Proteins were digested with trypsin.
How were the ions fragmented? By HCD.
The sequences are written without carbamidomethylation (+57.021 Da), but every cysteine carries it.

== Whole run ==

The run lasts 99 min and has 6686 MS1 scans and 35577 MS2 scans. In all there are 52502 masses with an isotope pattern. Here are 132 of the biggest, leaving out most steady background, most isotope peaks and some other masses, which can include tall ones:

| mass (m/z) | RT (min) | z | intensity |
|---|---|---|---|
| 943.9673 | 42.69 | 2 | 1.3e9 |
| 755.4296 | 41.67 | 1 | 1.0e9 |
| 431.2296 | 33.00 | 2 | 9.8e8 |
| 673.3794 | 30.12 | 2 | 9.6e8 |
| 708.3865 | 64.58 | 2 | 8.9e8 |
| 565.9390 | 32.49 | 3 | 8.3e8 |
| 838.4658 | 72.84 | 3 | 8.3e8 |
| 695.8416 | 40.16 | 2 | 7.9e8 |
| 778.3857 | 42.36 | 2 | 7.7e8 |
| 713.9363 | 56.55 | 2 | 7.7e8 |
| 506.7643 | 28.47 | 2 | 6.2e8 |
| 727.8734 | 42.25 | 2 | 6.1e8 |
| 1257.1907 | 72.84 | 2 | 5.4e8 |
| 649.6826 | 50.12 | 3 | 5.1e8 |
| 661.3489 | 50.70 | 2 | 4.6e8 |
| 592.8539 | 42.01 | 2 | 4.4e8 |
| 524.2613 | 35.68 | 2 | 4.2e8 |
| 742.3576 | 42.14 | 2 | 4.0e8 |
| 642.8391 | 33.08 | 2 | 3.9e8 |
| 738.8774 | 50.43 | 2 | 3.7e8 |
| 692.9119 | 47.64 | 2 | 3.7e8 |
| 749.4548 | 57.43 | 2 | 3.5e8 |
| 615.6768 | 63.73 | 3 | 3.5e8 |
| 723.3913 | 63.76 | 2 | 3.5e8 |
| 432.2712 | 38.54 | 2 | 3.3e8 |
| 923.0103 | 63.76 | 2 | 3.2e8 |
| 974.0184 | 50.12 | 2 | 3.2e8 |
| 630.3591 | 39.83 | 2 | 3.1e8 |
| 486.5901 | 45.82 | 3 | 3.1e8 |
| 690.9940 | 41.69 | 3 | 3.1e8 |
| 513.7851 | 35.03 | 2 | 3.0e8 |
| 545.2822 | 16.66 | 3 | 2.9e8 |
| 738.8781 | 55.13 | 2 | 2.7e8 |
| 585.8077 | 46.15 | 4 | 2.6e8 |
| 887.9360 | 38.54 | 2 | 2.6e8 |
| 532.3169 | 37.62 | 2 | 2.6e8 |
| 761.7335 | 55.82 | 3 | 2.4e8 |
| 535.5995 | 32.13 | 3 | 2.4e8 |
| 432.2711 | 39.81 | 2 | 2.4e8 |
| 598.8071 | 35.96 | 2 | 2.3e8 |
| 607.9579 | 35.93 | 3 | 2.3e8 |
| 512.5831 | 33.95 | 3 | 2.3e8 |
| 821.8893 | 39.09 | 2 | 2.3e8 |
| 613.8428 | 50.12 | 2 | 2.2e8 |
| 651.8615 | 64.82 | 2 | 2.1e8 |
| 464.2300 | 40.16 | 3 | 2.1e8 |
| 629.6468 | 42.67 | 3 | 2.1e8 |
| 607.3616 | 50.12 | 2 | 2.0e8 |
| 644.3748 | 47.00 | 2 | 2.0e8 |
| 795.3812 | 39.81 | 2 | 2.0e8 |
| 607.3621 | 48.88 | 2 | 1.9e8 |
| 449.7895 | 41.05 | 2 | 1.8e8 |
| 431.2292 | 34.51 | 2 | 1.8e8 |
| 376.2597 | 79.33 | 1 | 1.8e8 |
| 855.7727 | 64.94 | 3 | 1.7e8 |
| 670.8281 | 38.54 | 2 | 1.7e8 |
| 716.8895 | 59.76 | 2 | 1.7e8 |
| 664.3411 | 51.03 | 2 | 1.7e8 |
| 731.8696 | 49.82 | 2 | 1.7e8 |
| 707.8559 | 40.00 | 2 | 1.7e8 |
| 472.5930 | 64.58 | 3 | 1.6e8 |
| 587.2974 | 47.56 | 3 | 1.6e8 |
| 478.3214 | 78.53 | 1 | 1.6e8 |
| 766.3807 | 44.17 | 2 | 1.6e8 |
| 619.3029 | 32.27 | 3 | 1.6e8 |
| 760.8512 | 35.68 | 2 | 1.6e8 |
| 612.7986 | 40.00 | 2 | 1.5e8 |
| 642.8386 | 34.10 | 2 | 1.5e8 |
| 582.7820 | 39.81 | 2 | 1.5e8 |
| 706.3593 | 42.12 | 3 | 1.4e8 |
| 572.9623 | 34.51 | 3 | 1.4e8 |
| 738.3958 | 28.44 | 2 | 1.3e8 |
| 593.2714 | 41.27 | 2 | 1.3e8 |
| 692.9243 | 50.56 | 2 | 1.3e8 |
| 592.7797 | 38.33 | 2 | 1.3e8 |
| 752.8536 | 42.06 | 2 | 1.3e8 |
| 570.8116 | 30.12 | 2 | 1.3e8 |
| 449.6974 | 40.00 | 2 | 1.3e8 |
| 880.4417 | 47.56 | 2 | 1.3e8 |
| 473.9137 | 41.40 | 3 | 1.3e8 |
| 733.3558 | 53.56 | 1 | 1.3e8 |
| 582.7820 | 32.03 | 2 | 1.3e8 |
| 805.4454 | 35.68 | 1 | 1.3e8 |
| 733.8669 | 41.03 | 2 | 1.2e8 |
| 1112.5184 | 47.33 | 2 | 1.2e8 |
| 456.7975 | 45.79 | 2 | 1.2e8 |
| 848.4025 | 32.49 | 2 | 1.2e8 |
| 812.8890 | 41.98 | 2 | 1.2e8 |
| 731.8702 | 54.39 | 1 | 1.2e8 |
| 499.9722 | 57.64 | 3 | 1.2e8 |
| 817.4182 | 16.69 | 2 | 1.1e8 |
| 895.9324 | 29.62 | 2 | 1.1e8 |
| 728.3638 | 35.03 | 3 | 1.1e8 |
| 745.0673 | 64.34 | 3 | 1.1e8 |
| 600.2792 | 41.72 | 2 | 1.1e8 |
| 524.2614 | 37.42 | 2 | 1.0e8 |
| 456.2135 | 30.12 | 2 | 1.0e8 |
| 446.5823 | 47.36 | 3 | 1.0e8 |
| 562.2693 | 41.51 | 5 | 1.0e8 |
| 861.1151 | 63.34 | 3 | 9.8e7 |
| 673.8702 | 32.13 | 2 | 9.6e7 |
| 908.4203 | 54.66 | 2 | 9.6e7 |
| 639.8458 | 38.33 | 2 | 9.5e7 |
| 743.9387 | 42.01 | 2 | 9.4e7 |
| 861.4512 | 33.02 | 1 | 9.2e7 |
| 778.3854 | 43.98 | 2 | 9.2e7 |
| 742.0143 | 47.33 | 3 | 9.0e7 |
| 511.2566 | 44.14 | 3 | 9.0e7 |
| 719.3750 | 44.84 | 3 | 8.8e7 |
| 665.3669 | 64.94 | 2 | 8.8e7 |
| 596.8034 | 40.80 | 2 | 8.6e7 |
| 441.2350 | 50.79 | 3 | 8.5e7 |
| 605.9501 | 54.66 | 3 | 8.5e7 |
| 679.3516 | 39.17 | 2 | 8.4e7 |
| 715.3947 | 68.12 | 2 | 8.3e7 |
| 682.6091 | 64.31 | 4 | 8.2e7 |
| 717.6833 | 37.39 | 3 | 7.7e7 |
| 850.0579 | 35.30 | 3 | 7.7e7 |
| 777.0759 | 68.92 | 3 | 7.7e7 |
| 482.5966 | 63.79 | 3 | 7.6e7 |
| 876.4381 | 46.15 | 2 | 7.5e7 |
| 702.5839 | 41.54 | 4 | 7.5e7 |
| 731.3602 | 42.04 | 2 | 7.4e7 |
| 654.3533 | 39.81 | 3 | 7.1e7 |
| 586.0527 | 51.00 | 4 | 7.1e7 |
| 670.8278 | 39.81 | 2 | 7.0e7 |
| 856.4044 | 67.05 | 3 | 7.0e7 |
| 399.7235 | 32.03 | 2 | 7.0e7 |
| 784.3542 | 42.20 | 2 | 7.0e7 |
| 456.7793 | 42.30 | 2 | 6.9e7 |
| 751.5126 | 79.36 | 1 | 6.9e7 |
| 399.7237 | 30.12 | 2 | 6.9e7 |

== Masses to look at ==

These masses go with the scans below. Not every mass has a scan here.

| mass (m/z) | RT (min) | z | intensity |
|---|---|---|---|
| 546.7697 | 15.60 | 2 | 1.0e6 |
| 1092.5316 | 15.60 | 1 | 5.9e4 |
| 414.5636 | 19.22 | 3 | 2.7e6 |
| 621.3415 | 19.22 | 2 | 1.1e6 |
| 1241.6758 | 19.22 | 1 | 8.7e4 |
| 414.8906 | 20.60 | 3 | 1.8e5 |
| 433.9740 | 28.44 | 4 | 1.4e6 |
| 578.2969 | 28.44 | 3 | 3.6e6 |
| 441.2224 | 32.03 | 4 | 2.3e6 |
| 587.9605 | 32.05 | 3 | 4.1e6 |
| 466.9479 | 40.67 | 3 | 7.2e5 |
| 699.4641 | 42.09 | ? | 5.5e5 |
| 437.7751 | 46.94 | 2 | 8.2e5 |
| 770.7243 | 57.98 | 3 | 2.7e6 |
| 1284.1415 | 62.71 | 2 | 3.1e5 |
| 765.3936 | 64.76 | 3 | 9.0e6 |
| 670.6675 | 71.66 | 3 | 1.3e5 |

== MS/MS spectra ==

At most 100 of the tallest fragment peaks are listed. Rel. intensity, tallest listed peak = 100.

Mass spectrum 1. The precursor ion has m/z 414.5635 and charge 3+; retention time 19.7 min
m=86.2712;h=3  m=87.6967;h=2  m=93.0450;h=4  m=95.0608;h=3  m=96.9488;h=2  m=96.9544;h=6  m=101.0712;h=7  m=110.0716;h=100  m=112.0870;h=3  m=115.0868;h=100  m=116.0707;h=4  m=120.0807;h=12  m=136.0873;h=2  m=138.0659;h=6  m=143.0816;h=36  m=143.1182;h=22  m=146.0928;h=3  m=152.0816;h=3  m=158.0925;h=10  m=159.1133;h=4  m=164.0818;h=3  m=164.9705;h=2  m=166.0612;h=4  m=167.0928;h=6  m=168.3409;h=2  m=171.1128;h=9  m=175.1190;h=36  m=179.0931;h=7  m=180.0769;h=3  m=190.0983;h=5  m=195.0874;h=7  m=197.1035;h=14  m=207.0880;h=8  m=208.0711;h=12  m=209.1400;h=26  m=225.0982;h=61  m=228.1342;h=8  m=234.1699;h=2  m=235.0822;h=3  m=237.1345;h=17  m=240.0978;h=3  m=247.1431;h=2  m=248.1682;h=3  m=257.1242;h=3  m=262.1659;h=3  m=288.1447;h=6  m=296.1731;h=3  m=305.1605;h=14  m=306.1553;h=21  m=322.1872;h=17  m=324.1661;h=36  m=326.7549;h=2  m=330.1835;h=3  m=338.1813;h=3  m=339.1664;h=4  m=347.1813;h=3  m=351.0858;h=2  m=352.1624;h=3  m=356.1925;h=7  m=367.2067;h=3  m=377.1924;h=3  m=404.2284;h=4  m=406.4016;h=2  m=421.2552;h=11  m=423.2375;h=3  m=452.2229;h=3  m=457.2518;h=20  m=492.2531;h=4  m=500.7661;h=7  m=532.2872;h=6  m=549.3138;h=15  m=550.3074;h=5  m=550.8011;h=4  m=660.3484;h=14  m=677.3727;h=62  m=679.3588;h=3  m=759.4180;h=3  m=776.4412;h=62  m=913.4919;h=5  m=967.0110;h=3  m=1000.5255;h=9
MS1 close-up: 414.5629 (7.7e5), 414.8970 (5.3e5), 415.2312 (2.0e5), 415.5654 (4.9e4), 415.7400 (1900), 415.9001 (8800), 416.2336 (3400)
Fragment matches:
- 175.1190: y1 +R
- 322.1872: y2 +F
- 421.2552: y3 +V
- 549.3138: y4 +Q
- 677.3727: y5 +Q
- 776.4412: y6 +V
- 913.4919: y7 +H
- 457.2518: y7++
- 1000.5255: y8 +S
- 500.7661: y8++
- 550.3074: y9++ +V
- 367.2067: y9+++
- 143.0816: b2 +AA
- 158.0925: y1-NH3
- 305.1605: y2-NH3
- 404.2284: y3-NH3
- 532.2872: y4-NH3
- 660.3484: y5-NH3
- 759.4180: y6-NH3
- 492.2531: y8-NH3++
- 338.1813: b7-H2O++
- 115.0868: a2
- 143.1182: internal AV-CO
- 171.1128: internal AV
- 197.1035: internal SH-CO
- 207.0880: internal SH-H2O
- 209.1400: internal HV-CO
- 225.0982: internal SH
- 228.1342: internal VQ
- 237.1345: internal HV
- 247.1431: internal VF
- 257.1242: internal QQ
- 306.1553: internal VSH-H2O
- 324.1661: internal VSH
- 356.1925: internal VQQ
- 423.2375: internal VSHV
- 452.2229: internal SHVQ
- 101.0712: imm Q
- 110.0716: imm H
- 112.0870: imm R-NH3
- 120.0807: imm F
Putative IDs:
1) AAVSHVQQVFR, 0.99

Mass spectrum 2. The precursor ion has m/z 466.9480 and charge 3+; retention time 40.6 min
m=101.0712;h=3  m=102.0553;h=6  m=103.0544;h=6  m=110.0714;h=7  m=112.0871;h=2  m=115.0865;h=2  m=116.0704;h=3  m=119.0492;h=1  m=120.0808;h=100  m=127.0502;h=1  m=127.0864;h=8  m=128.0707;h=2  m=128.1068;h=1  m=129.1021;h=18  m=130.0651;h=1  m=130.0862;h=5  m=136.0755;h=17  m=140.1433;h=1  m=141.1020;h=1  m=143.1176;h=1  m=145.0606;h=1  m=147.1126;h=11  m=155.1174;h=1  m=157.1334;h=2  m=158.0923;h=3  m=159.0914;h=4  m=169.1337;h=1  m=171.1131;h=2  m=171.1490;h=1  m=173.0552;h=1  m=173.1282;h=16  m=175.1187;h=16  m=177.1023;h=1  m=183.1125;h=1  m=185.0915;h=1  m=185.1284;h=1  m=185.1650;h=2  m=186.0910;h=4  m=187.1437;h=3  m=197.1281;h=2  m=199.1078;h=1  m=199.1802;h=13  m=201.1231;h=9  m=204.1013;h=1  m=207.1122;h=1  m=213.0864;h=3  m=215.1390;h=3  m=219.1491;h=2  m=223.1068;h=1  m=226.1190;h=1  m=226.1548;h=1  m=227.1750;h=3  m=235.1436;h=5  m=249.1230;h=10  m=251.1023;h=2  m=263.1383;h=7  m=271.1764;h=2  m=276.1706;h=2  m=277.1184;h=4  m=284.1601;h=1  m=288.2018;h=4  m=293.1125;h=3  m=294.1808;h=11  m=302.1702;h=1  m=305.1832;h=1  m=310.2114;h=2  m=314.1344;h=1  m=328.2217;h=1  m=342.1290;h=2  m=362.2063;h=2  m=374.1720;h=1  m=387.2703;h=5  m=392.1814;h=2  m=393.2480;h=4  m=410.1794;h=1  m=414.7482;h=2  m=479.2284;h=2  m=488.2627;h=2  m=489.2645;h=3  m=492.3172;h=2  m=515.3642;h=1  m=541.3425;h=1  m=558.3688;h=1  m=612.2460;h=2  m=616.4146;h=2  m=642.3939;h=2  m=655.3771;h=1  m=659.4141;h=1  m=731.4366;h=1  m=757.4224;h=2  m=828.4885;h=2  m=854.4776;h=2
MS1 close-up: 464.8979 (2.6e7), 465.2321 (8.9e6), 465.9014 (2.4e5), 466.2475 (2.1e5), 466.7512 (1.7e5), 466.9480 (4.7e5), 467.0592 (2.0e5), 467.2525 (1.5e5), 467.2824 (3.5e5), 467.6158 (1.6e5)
Fragment matches: nothing assigned
Putative IDs: no confident match

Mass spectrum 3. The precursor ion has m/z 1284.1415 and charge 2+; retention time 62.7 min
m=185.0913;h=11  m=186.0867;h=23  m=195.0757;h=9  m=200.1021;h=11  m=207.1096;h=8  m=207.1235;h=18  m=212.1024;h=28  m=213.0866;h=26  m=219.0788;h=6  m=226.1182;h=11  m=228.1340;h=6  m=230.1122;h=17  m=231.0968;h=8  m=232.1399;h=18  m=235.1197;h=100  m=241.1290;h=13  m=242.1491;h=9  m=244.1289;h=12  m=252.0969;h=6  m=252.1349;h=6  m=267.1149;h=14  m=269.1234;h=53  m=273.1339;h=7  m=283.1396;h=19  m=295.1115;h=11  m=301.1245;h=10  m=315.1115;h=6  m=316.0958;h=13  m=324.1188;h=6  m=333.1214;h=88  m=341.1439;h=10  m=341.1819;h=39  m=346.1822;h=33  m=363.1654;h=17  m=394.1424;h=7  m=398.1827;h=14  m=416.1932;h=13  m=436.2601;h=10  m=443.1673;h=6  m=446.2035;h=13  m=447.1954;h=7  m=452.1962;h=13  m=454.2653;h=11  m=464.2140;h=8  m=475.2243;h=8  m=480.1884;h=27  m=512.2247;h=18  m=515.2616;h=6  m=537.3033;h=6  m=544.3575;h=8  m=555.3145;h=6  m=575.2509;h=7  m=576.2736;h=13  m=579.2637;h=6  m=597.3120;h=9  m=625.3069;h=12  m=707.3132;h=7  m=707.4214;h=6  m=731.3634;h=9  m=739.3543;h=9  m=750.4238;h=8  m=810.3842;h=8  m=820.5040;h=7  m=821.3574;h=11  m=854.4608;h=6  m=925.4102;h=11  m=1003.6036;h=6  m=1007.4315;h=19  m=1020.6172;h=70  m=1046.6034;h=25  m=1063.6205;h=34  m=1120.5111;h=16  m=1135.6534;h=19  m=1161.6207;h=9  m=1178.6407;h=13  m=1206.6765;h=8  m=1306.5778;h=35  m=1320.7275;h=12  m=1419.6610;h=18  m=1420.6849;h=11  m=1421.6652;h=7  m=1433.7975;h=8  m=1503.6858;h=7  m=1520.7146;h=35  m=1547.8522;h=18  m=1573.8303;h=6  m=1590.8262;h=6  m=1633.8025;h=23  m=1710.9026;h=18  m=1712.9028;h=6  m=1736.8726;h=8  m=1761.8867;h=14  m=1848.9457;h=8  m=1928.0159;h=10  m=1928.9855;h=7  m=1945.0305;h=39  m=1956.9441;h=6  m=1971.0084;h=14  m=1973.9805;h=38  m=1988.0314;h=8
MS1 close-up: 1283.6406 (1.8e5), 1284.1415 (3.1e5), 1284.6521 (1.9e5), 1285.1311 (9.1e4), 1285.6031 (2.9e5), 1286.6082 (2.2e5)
Fragment matches:
- 346.1822: y3 +GNR
- 475.2243: y4 +E
- 576.2736: y5 +T
- 707.3132: y6 +M
- 821.3574: y7 +N
- 1007.4315: y8 +W
- 1120.5111: y9 +I
- 1306.5778: y11 +GE
- 1419.6610: y12 +L
- 1520.7146: y13 +T
- 1633.8025: y14 +L
- 1761.8867: y15 +K
- 1973.9805: y17 +PD
- 1503.6858: y13-NH3
- 1956.9441: y17-NH3
- 207.1096: a2
Putative IDs:
1) YAKTEPDKLTLGEIWNMTEGNR via the M+1 peak, 0.99

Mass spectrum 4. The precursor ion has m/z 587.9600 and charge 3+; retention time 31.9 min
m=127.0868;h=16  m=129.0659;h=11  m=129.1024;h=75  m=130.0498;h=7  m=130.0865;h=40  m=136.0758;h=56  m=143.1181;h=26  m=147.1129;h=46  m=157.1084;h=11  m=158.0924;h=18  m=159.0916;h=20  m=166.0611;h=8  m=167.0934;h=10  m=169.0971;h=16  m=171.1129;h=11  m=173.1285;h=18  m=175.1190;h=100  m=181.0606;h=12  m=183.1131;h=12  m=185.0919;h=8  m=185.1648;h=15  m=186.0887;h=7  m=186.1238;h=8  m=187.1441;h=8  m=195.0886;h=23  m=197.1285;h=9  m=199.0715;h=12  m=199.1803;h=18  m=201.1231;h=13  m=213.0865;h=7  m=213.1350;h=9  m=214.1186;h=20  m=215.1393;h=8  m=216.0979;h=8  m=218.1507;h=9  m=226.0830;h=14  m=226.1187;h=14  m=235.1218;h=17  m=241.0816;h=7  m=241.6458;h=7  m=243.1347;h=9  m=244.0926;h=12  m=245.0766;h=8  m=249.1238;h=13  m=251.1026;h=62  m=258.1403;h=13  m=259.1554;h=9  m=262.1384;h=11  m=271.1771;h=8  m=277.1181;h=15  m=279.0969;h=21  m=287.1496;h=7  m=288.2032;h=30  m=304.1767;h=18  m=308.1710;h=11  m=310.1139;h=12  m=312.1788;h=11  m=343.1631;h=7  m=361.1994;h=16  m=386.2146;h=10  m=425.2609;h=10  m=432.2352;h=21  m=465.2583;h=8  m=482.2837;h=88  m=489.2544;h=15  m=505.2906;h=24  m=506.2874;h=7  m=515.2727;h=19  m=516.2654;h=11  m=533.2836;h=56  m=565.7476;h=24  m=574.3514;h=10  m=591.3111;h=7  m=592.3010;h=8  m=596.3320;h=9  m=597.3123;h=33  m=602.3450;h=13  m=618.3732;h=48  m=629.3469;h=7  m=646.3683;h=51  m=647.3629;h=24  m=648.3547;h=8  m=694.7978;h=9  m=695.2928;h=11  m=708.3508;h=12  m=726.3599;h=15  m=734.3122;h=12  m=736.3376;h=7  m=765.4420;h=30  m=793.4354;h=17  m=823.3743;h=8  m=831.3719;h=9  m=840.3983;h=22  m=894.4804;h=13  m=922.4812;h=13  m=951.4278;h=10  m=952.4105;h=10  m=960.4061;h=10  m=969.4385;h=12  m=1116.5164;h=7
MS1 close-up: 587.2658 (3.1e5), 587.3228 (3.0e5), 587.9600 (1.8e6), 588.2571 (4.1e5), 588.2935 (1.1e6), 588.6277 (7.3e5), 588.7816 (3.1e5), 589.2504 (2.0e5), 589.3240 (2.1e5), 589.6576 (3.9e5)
Fragment matches:
- 175.1190: y1 +R
- 288.2032: y2 +I
- 425.2609: y3 +H
- 213.1350: y3++
- 482.2837: y4 +G
- 241.6458: y4++
- 597.3123: y5 +N(+0.98)
- 726.3599: y6 +E
- 840.3983: y7 +N
- 969.4385: y8 +E
- 1116.5164: y9 +F
- 304.1767: b2 +RF
- 432.2352: b3 +Q
- 533.2836: b4 +T
- 646.3683: b5 +L
- 793.4354: b6 +F
- 922.4812: b7 +E
- 157.1084: y1-H2O
- 158.0924: y1-NH3
- 271.1771: y2-NH3
- 465.2583: y4-NH3
- 823.3743: y7-NH3
- 951.4278: y8-H2O
- 952.4105: y8-NH3
- 287.1496: b2-NH3
- 515.2727: b4-H2O
- 258.1403: b4-H2O++
- 629.3469: b5-NH3
- 505.2906: a4
- 618.3732: a5
- 765.4420: a6
- 894.4804: a7
- 308.1710: internal GHI
- 310.1139: internal N(+0.98)GH
Putative IDs:
1) RFQTLFENEN(+0.98)GHIR, 0.99

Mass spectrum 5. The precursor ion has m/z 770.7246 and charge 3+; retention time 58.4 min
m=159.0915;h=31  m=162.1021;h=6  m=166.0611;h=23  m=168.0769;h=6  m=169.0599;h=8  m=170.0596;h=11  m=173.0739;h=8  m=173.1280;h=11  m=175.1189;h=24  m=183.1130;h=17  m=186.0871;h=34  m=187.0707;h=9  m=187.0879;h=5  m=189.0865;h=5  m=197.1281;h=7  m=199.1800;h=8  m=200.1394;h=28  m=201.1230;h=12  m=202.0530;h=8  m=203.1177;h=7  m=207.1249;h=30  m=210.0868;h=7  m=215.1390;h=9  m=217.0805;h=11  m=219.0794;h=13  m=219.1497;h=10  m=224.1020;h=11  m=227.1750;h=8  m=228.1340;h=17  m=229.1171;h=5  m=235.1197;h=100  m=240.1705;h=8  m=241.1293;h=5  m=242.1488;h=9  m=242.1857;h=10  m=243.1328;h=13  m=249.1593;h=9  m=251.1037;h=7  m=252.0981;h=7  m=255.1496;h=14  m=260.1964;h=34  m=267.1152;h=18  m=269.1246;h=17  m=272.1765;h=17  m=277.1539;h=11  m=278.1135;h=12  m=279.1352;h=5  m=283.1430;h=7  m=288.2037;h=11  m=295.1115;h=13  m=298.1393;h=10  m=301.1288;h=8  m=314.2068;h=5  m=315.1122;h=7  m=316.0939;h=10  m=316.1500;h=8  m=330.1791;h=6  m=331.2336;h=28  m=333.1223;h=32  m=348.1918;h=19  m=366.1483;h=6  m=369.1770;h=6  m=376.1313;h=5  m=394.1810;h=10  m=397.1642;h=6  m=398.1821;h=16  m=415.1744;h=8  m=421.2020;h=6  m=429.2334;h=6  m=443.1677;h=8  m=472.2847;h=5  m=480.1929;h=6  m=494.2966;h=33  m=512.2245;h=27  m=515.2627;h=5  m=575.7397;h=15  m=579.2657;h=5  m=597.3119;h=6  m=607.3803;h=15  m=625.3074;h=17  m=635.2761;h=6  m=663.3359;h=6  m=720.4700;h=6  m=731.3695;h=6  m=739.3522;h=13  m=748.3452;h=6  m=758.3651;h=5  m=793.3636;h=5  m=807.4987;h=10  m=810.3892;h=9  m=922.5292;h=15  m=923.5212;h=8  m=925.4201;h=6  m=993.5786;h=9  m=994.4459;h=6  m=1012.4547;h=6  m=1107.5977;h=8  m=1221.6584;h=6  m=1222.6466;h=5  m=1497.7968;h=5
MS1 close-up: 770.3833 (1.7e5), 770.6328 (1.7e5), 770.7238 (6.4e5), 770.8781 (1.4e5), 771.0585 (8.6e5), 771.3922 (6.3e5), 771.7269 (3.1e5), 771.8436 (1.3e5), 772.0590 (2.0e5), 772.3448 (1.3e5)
Fragment matches:
- 260.1964: y2 +LK
- 331.2336: y3 +A
- 494.2966: y4 +Y
- 607.3803: y5 +I
- 720.4700: y6 +I
- 807.4987: y7 +S
- 922.5292: y8 +N(+0.98)
- 1107.5977: y10 +NA
- 1497.7968: y13 +YNL
- 186.0871: b2 +NA
- 333.1223: b3 +M(+15.99)
- 480.1929: b4 +F
- 579.2657: b5 +V
- 242.1857: y2-H2O
- 314.2068: y3-NH3
- 168.0769: b2-H2O
- 169.0599: b2-NH3
- 269.1246: b3-CH4SO
- 315.1122: b3-H2O
- 316.0939: b3-NH3
- 515.2627: b5-CH4SO
- 398.1821: b7-H2O++
- 298.1393: internal N(+0.98)SI-H2O
- 316.1500: internal N(+0.98)SI
- 348.1918: internal IYA
- 366.1483: internal AM(+15.99)F
- 394.1810: internal M(+15.99)FV
- 415.1744: internal HYN
- 429.2334: internal N(+0.98)SII
- 512.2245: internal PHYN
- 625.3074: internal PHYNL
- 739.3522: internal PHYNLN
Putative IDs:
1) NAM(+15.99)FVPHYNLNAN(+0.98)SIIYALK, 0.50
2) NAM(+15.99)FVPHYNLNAN(+0.98)SILYALK, 0.50

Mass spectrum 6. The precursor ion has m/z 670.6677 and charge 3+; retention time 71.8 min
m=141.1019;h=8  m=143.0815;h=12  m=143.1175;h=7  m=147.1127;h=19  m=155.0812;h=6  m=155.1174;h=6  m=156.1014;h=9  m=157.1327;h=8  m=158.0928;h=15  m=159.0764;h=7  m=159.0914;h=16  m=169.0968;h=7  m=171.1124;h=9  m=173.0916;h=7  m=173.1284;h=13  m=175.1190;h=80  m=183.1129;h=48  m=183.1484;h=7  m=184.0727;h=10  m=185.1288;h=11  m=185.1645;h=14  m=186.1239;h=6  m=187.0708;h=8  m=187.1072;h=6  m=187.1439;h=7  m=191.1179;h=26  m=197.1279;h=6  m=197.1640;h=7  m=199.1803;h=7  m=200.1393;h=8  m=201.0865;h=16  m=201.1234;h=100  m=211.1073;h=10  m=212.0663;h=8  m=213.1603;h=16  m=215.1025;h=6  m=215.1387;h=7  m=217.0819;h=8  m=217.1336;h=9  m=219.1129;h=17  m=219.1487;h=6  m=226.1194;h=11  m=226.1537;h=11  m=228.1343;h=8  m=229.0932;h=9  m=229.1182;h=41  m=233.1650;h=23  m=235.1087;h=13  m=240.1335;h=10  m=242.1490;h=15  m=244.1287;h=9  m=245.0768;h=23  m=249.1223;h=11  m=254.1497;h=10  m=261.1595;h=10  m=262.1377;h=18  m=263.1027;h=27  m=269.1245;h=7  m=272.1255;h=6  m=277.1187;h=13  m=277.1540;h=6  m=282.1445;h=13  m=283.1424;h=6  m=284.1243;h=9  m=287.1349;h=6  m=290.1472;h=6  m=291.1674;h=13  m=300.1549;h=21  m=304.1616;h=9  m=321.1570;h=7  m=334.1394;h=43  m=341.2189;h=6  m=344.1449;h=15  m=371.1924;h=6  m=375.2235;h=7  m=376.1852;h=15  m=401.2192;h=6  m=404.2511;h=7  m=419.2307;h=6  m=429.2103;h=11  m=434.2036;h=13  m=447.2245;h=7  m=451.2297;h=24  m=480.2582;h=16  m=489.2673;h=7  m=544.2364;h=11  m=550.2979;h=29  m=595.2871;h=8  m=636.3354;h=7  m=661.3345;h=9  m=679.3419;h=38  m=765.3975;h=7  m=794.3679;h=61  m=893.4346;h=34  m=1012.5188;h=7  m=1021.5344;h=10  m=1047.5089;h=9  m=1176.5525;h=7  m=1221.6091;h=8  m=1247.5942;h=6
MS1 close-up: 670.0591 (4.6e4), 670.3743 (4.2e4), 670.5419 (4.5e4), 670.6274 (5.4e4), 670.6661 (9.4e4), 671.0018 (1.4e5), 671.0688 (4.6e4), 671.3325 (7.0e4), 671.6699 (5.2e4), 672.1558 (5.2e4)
Fragment matches:
- 175.1190: y1 +R
- 304.1616: y2 +E
- 451.2297: y3 +F
- 226.1194: y3++
- 550.2979: y4 +V
- 679.3419: y5 +E
- 794.3679: y6 +D
- 893.4346: y7 +V
- 229.1182: b2 +EV
- 300.1549: b3 +A
- 447.2245: b4 +F
- 158.0928: y1-NH3
- 287.1349: y2-NH3
- 434.2036: y3-NH3
- 661.3345: y5-H2O
- 1047.5089: y8-NH3
- 1176.5525: y9-NH3
- 1247.5942: y10-NH3
- 211.1073: b2-H2O
- 282.1445: b3-H2O
- 429.2103: b4-H2O
- 544.2364: b5-H2O
- 201.1234: a2
- 419.2307: a4
- 143.0815: internal AA
- 143.1175: internal VA-CO
- 157.1327: internal IA-CO
- 171.1124: internal VA
- 173.0916: internal AE-CO
- 185.1288: internal IA
- 187.1072: internal VD-CO
- 191.1179: internal AF-CO
- 201.0865: internal AE
- 215.1025: internal VD
- 217.0819: internal DE-CO
- 219.1129: internal AF
- 235.1087: internal FD-CO
- 245.0768: internal DE
- 249.1223: internal FE-CO
- 263.1027: internal FD
- 272.1255: internal AAE
- 277.1187: internal FE
- 334.1394: internal AFD
- 344.1449: internal VDE
- 371.1924: internal DIAA
- 376.1852: internal FDI
Putative IDs:
1) EVAFDIAAEK(+43.01)VDEVFER, 0.90

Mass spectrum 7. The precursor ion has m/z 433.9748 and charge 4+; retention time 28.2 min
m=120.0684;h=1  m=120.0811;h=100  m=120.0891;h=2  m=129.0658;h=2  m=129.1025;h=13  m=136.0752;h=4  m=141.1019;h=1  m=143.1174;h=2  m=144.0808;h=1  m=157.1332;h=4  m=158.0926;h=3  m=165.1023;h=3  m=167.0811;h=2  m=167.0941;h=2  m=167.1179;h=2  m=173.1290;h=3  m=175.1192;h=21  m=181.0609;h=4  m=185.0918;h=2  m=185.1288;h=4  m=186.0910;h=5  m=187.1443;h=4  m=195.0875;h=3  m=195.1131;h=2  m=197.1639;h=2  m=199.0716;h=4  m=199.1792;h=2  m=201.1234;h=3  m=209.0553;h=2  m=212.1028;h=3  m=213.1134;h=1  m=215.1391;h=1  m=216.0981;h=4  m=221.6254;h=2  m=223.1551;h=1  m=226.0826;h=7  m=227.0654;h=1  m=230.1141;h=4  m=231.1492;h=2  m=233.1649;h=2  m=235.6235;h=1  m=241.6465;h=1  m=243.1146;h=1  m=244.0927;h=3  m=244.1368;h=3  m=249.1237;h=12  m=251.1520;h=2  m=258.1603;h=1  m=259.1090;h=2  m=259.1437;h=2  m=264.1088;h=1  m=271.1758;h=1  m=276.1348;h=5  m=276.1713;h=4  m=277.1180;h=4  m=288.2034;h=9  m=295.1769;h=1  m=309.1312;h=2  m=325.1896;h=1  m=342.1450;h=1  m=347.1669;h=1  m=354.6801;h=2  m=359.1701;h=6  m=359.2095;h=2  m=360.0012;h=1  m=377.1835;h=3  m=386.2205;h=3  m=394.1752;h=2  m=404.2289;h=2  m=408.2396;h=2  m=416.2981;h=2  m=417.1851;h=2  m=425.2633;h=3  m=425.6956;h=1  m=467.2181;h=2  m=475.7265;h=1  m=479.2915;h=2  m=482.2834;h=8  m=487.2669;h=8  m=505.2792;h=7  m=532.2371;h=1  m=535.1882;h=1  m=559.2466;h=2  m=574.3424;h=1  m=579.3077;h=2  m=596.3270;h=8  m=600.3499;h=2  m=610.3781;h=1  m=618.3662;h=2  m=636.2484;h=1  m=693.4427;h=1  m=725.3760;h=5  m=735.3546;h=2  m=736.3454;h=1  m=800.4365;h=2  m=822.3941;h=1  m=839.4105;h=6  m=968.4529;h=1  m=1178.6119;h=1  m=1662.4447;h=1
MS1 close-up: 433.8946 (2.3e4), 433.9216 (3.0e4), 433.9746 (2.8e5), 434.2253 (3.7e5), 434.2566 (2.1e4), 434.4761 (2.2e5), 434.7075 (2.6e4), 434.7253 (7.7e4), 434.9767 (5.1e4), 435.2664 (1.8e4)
Fragment matches:
- 175.1192: y1 +R
- 288.2034: y2 +I
- 425.2633: y3 +H
- 482.2834: y4 +G
- 241.6465: y4++
- 596.3270: y5 +N
- 725.3760: y6 +E
- 839.4105: y7 +N
- 968.4529: y8 +E
- 276.1713: b2 +KF
- 404.2289: b3 +Q
- 505.2792: b4 +T
- 618.3662: b5 +L
- 158.0926: y1-NH3
- 271.1758: y2-NH3
- 408.2396: y3-NH3
- 579.3077: y5-NH3
- 354.6801: y6-NH3++
- 822.3941: y7-NH3
- 475.7265: y8-H2O++
- 258.1603: b2-H2O
- 259.1437: b2-NH3
- 386.2205: b3-H2O
- 487.2669: b4-H2O
- 244.1368: b4-H2O++
- 600.3499: b5-H2O
- 167.0941: internal GH-CO
- 187.1443: internal TL-CO
- 195.0875: internal GH
- 212.1028: internal QT-H2O
- 215.1391: internal TL
- 216.0981: internal EN-CO
- 223.1551: internal HI-CO
- 226.0826: internal EN-H2O
- 230.1141: internal QT
- 244.0927: internal EN
- 249.1237: internal FE-CO
- 251.1520: internal HI
- 259.1090: internal FE-H2O
- 276.1348: internal FQ
- 277.1180: internal FE
- 309.1312: internal NGH
- 359.1701: internal FQT-H2O
- 377.1835: internal FQT
- 120.0811: imm F
Putative IDs:
1) KFQTLFENENGHIR, 0.99

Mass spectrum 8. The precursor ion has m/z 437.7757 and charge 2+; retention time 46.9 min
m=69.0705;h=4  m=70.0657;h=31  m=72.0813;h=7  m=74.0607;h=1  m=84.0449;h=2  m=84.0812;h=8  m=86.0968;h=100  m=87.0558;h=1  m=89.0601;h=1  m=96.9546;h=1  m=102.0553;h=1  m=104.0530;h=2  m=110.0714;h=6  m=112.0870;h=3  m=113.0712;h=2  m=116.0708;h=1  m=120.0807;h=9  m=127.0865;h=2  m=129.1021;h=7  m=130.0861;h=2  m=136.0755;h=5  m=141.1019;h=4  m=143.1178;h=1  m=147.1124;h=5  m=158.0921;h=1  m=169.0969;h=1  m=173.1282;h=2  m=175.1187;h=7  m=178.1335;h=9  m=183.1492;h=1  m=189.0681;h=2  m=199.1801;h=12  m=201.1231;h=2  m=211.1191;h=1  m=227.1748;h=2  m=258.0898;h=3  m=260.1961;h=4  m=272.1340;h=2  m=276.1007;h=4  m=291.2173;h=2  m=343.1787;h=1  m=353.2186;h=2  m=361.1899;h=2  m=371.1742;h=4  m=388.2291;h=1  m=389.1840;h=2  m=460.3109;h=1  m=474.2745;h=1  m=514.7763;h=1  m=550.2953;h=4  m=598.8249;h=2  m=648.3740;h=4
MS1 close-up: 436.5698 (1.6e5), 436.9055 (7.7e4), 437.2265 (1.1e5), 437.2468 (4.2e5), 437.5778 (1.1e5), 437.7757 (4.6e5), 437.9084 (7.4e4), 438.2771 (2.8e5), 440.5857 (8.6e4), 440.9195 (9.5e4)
Fragment matches:
- 147.1124: y1 +K
- 260.1961: y2 +L
- 460.3109: y4 +SL
- 648.3740: y6 +GM
- 227.1748: b2 +IL
- 129.1021: y1-H2O
- 130.0861: y1-NH3
- 199.1801: a2
- 173.1282: internal SL-CO
- 189.0681: internal GM
- 201.1231: internal SL
- 258.0898: internal GMS-H2O
- 276.1007: internal GMS
- 389.1840: internal LGMS
- 84.0812: imm K-NH3
- 86.0968: imm L/I
- 104.0530: imm M
Putative IDs:
1) ILGMSLLK, 0.95

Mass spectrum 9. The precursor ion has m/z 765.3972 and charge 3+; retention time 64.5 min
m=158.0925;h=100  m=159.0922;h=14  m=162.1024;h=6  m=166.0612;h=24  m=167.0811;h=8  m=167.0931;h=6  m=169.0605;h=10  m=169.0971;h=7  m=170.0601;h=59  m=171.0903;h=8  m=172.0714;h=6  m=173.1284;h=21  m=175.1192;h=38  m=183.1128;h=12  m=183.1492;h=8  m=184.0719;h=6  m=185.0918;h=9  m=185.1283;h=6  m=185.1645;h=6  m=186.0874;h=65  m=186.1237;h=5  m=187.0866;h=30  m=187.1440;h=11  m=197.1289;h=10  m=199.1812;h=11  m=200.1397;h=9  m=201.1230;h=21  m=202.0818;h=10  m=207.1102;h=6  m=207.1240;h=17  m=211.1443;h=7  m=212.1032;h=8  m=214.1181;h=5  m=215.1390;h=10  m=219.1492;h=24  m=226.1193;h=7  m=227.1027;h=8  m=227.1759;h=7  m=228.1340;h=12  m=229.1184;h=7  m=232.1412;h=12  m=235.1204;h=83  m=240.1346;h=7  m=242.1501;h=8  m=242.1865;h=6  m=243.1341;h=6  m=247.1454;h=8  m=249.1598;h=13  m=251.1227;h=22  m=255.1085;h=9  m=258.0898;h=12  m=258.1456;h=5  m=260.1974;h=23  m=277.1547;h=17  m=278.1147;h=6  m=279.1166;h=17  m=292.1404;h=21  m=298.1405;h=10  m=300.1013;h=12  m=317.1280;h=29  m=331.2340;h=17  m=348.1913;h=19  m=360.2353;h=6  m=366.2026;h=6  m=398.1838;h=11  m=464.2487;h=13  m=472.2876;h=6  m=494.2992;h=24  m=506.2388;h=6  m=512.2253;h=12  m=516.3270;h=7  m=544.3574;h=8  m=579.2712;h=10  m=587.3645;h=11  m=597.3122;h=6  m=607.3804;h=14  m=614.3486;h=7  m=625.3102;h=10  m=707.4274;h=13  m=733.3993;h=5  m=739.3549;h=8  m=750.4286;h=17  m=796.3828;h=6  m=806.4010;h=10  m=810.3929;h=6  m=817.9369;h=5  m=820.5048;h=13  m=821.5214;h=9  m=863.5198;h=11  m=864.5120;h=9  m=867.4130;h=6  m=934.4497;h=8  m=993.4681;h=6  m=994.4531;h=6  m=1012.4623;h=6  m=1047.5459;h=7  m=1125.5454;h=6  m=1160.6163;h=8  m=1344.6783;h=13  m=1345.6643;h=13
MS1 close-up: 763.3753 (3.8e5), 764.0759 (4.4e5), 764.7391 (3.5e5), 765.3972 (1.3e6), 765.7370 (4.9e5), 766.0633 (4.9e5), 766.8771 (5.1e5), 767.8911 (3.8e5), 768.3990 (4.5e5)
Fragment matches:
- 260.1974: y2 +LK
- 331.2340: y3 +A
- 494.2992: y4 +Y
- 607.3804: y5 +I
- 186.0874: b2 +NA
- 317.1280: b3 +M
- 242.1865: y2-H2O
- 169.0605: b2-NH3
- 300.1013: b3-NH3
- 158.0925: a2
- 348.1913: internal IYA
- 398.1838: internal PHY
- 512.2253: internal PHYN
- 625.3102: internal PHYNL
- 739.3549: internal PHYNLN
Putative IDs:
1) NAMFVPHYNLNANSIIYALK via the M+1 peak, 0.30
2) NAMFVPHYNLN(+0.98)ANSIIYALK, 0.15
3) NAMFVPHYN(+0.98)LNANSIIYALK, 0.15
4) NAMFVPHYN(+0.98)LNANSILYALK, 0.15

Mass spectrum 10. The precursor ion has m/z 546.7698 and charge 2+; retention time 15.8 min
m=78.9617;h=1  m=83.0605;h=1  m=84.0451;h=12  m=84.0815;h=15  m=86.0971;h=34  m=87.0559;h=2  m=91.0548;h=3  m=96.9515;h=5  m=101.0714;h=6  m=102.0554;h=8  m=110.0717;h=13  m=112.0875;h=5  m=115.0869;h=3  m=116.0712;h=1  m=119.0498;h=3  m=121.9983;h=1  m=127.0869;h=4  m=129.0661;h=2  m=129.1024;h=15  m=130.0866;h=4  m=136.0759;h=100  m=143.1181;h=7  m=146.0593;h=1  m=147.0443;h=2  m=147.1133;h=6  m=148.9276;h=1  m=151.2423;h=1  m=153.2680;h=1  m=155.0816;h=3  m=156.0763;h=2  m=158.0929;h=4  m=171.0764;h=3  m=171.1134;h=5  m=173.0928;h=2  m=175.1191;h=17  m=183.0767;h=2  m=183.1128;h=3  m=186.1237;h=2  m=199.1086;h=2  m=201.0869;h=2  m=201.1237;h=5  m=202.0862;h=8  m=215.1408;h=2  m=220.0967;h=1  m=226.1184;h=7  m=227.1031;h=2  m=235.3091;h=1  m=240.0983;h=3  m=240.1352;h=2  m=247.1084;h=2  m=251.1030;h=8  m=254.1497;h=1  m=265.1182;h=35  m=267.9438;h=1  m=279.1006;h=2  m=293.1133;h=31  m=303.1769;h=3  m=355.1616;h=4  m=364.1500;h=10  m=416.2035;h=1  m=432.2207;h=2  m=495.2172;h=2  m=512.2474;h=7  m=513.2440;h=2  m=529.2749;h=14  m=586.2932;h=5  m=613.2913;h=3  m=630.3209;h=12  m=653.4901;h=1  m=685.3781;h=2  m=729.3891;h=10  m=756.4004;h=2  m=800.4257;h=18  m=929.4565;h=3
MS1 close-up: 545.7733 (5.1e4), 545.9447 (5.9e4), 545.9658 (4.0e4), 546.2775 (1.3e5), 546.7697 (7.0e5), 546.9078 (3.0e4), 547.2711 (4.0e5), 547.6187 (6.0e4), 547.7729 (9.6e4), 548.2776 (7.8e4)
Fragment matches:
- 175.1191: y1 +R
- 303.1769: y2 +Q
- 432.2207: y3 +Q(+0.98)
- 529.2749: y4 +P
- 630.3209: y5 +T
- 729.3891: y6 +V
- 800.4257: y7 +A
- 293.1133: b2 +YE
- 364.1500: b3 +A
- 158.0929: y1-NH3
- 512.2474: y4-NH3
- 613.2913: y5-NH3
- 265.1182: a2
- 143.1181: internal AV-CO
- 171.1134: internal AV
- 173.0928: internal EA-CO
- 183.0767: internal EA-H2O
- 183.1128: internal VT-H2O
- 199.1086: internal TP
- 201.0869: internal EA
- 201.1237: internal VT
- 227.1031: internal PQ(+0.98)
- 355.1616: internal PQ(+0.98)Q
- 84.0451: imm E-H2O
- 101.0714: imm Q
- 102.0554: imm E
- 112.0875: imm R-NH3
- 136.0759: imm Y
Putative IDs:
1) YEAVTPQ(+0.98)QR, 0.85
2) YEAVTPQQ(+0.98)R, 0.15

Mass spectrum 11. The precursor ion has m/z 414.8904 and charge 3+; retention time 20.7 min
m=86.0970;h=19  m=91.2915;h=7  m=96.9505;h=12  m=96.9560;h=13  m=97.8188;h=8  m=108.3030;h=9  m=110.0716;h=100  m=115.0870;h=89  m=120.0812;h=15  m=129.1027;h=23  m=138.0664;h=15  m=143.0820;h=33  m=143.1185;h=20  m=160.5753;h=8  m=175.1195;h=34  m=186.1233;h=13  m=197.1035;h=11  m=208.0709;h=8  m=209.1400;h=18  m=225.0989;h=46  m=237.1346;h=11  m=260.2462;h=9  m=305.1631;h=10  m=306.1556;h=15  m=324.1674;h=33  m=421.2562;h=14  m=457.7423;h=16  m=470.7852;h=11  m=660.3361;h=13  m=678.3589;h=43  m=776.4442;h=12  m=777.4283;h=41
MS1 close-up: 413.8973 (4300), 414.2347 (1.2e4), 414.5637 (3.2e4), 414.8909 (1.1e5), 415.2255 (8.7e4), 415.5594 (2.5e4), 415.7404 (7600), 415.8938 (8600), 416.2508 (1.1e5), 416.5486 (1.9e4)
Relative to scan 1, the neutral mass is about 0.98 Da heavier. Shared peaks include scan 1's b2, y1 and y3. Shifted by that mass, divided by the ion's charge: scan 1's y5 to 678.3589, y6 to 777.4283, y7++ to 457.7423.
Fragment matches:
- 175.1195: y1 +R
- 421.2562: y3 +VF
- 678.3589: y5 +Q(+0.98)Q
- 777.4283: y6 +V
- 457.7423: y7++ +H
- 143.0820: b2 +AA
- 305.1631: y2-NH3
- 115.0870: a2
- 197.1035: internal SH-CO
- 209.1400: internal HV-CO
- 225.0989: internal SH
- 237.1346: internal HV
- 306.1556: internal VSH-H2O
- 324.1674: internal VSH
- 110.0716: imm H
- 120.0812: imm F
Putative IDs:
1) AAVSHVQ(+0.98)QVFR, 0.55
2) AAVSHVQQ(+0.98)VFR, 0.45

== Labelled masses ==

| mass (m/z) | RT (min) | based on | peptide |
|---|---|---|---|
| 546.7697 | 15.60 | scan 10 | YEAVTPQ(+0.98)QR (site uncertain) |
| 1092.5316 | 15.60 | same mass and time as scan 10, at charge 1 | YEAVTPQ(+0.98)QR (site uncertain) |
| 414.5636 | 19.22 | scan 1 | AAVSHVQQVFR |
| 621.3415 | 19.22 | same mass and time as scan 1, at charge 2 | AAVSHVQQVFR |
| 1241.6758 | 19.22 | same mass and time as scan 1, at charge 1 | AAVSHVQQVFR |
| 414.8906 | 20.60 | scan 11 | AAVSHVQ(+0.98)QVFR (site uncertain) |
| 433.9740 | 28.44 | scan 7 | KFQTLFENENGHIR |
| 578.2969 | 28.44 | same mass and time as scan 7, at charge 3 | KFQTLFENENGHIR |
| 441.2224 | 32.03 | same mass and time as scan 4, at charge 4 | RFQTLFENEN(+0.98)GHIR |
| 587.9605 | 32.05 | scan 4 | RFQTLFENEN(+0.98)GHIR |
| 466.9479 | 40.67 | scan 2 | no label |
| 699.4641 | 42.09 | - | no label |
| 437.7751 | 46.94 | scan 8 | ILGMSLLK |
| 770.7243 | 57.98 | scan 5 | NAM(+15.99)FVPHYNLNAN(+0.98)SIIYALK (I or L uncertain) |
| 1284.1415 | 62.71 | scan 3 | YAKTEPDKLTLGEIWNMTEGNR via the M+1 peak |
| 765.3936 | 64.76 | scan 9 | NAMFVPHYNLNANSIIYALK via the M+1 peak (only a guess) |
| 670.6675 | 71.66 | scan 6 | EVAFDIAAEK(+43.01)VDEVFER |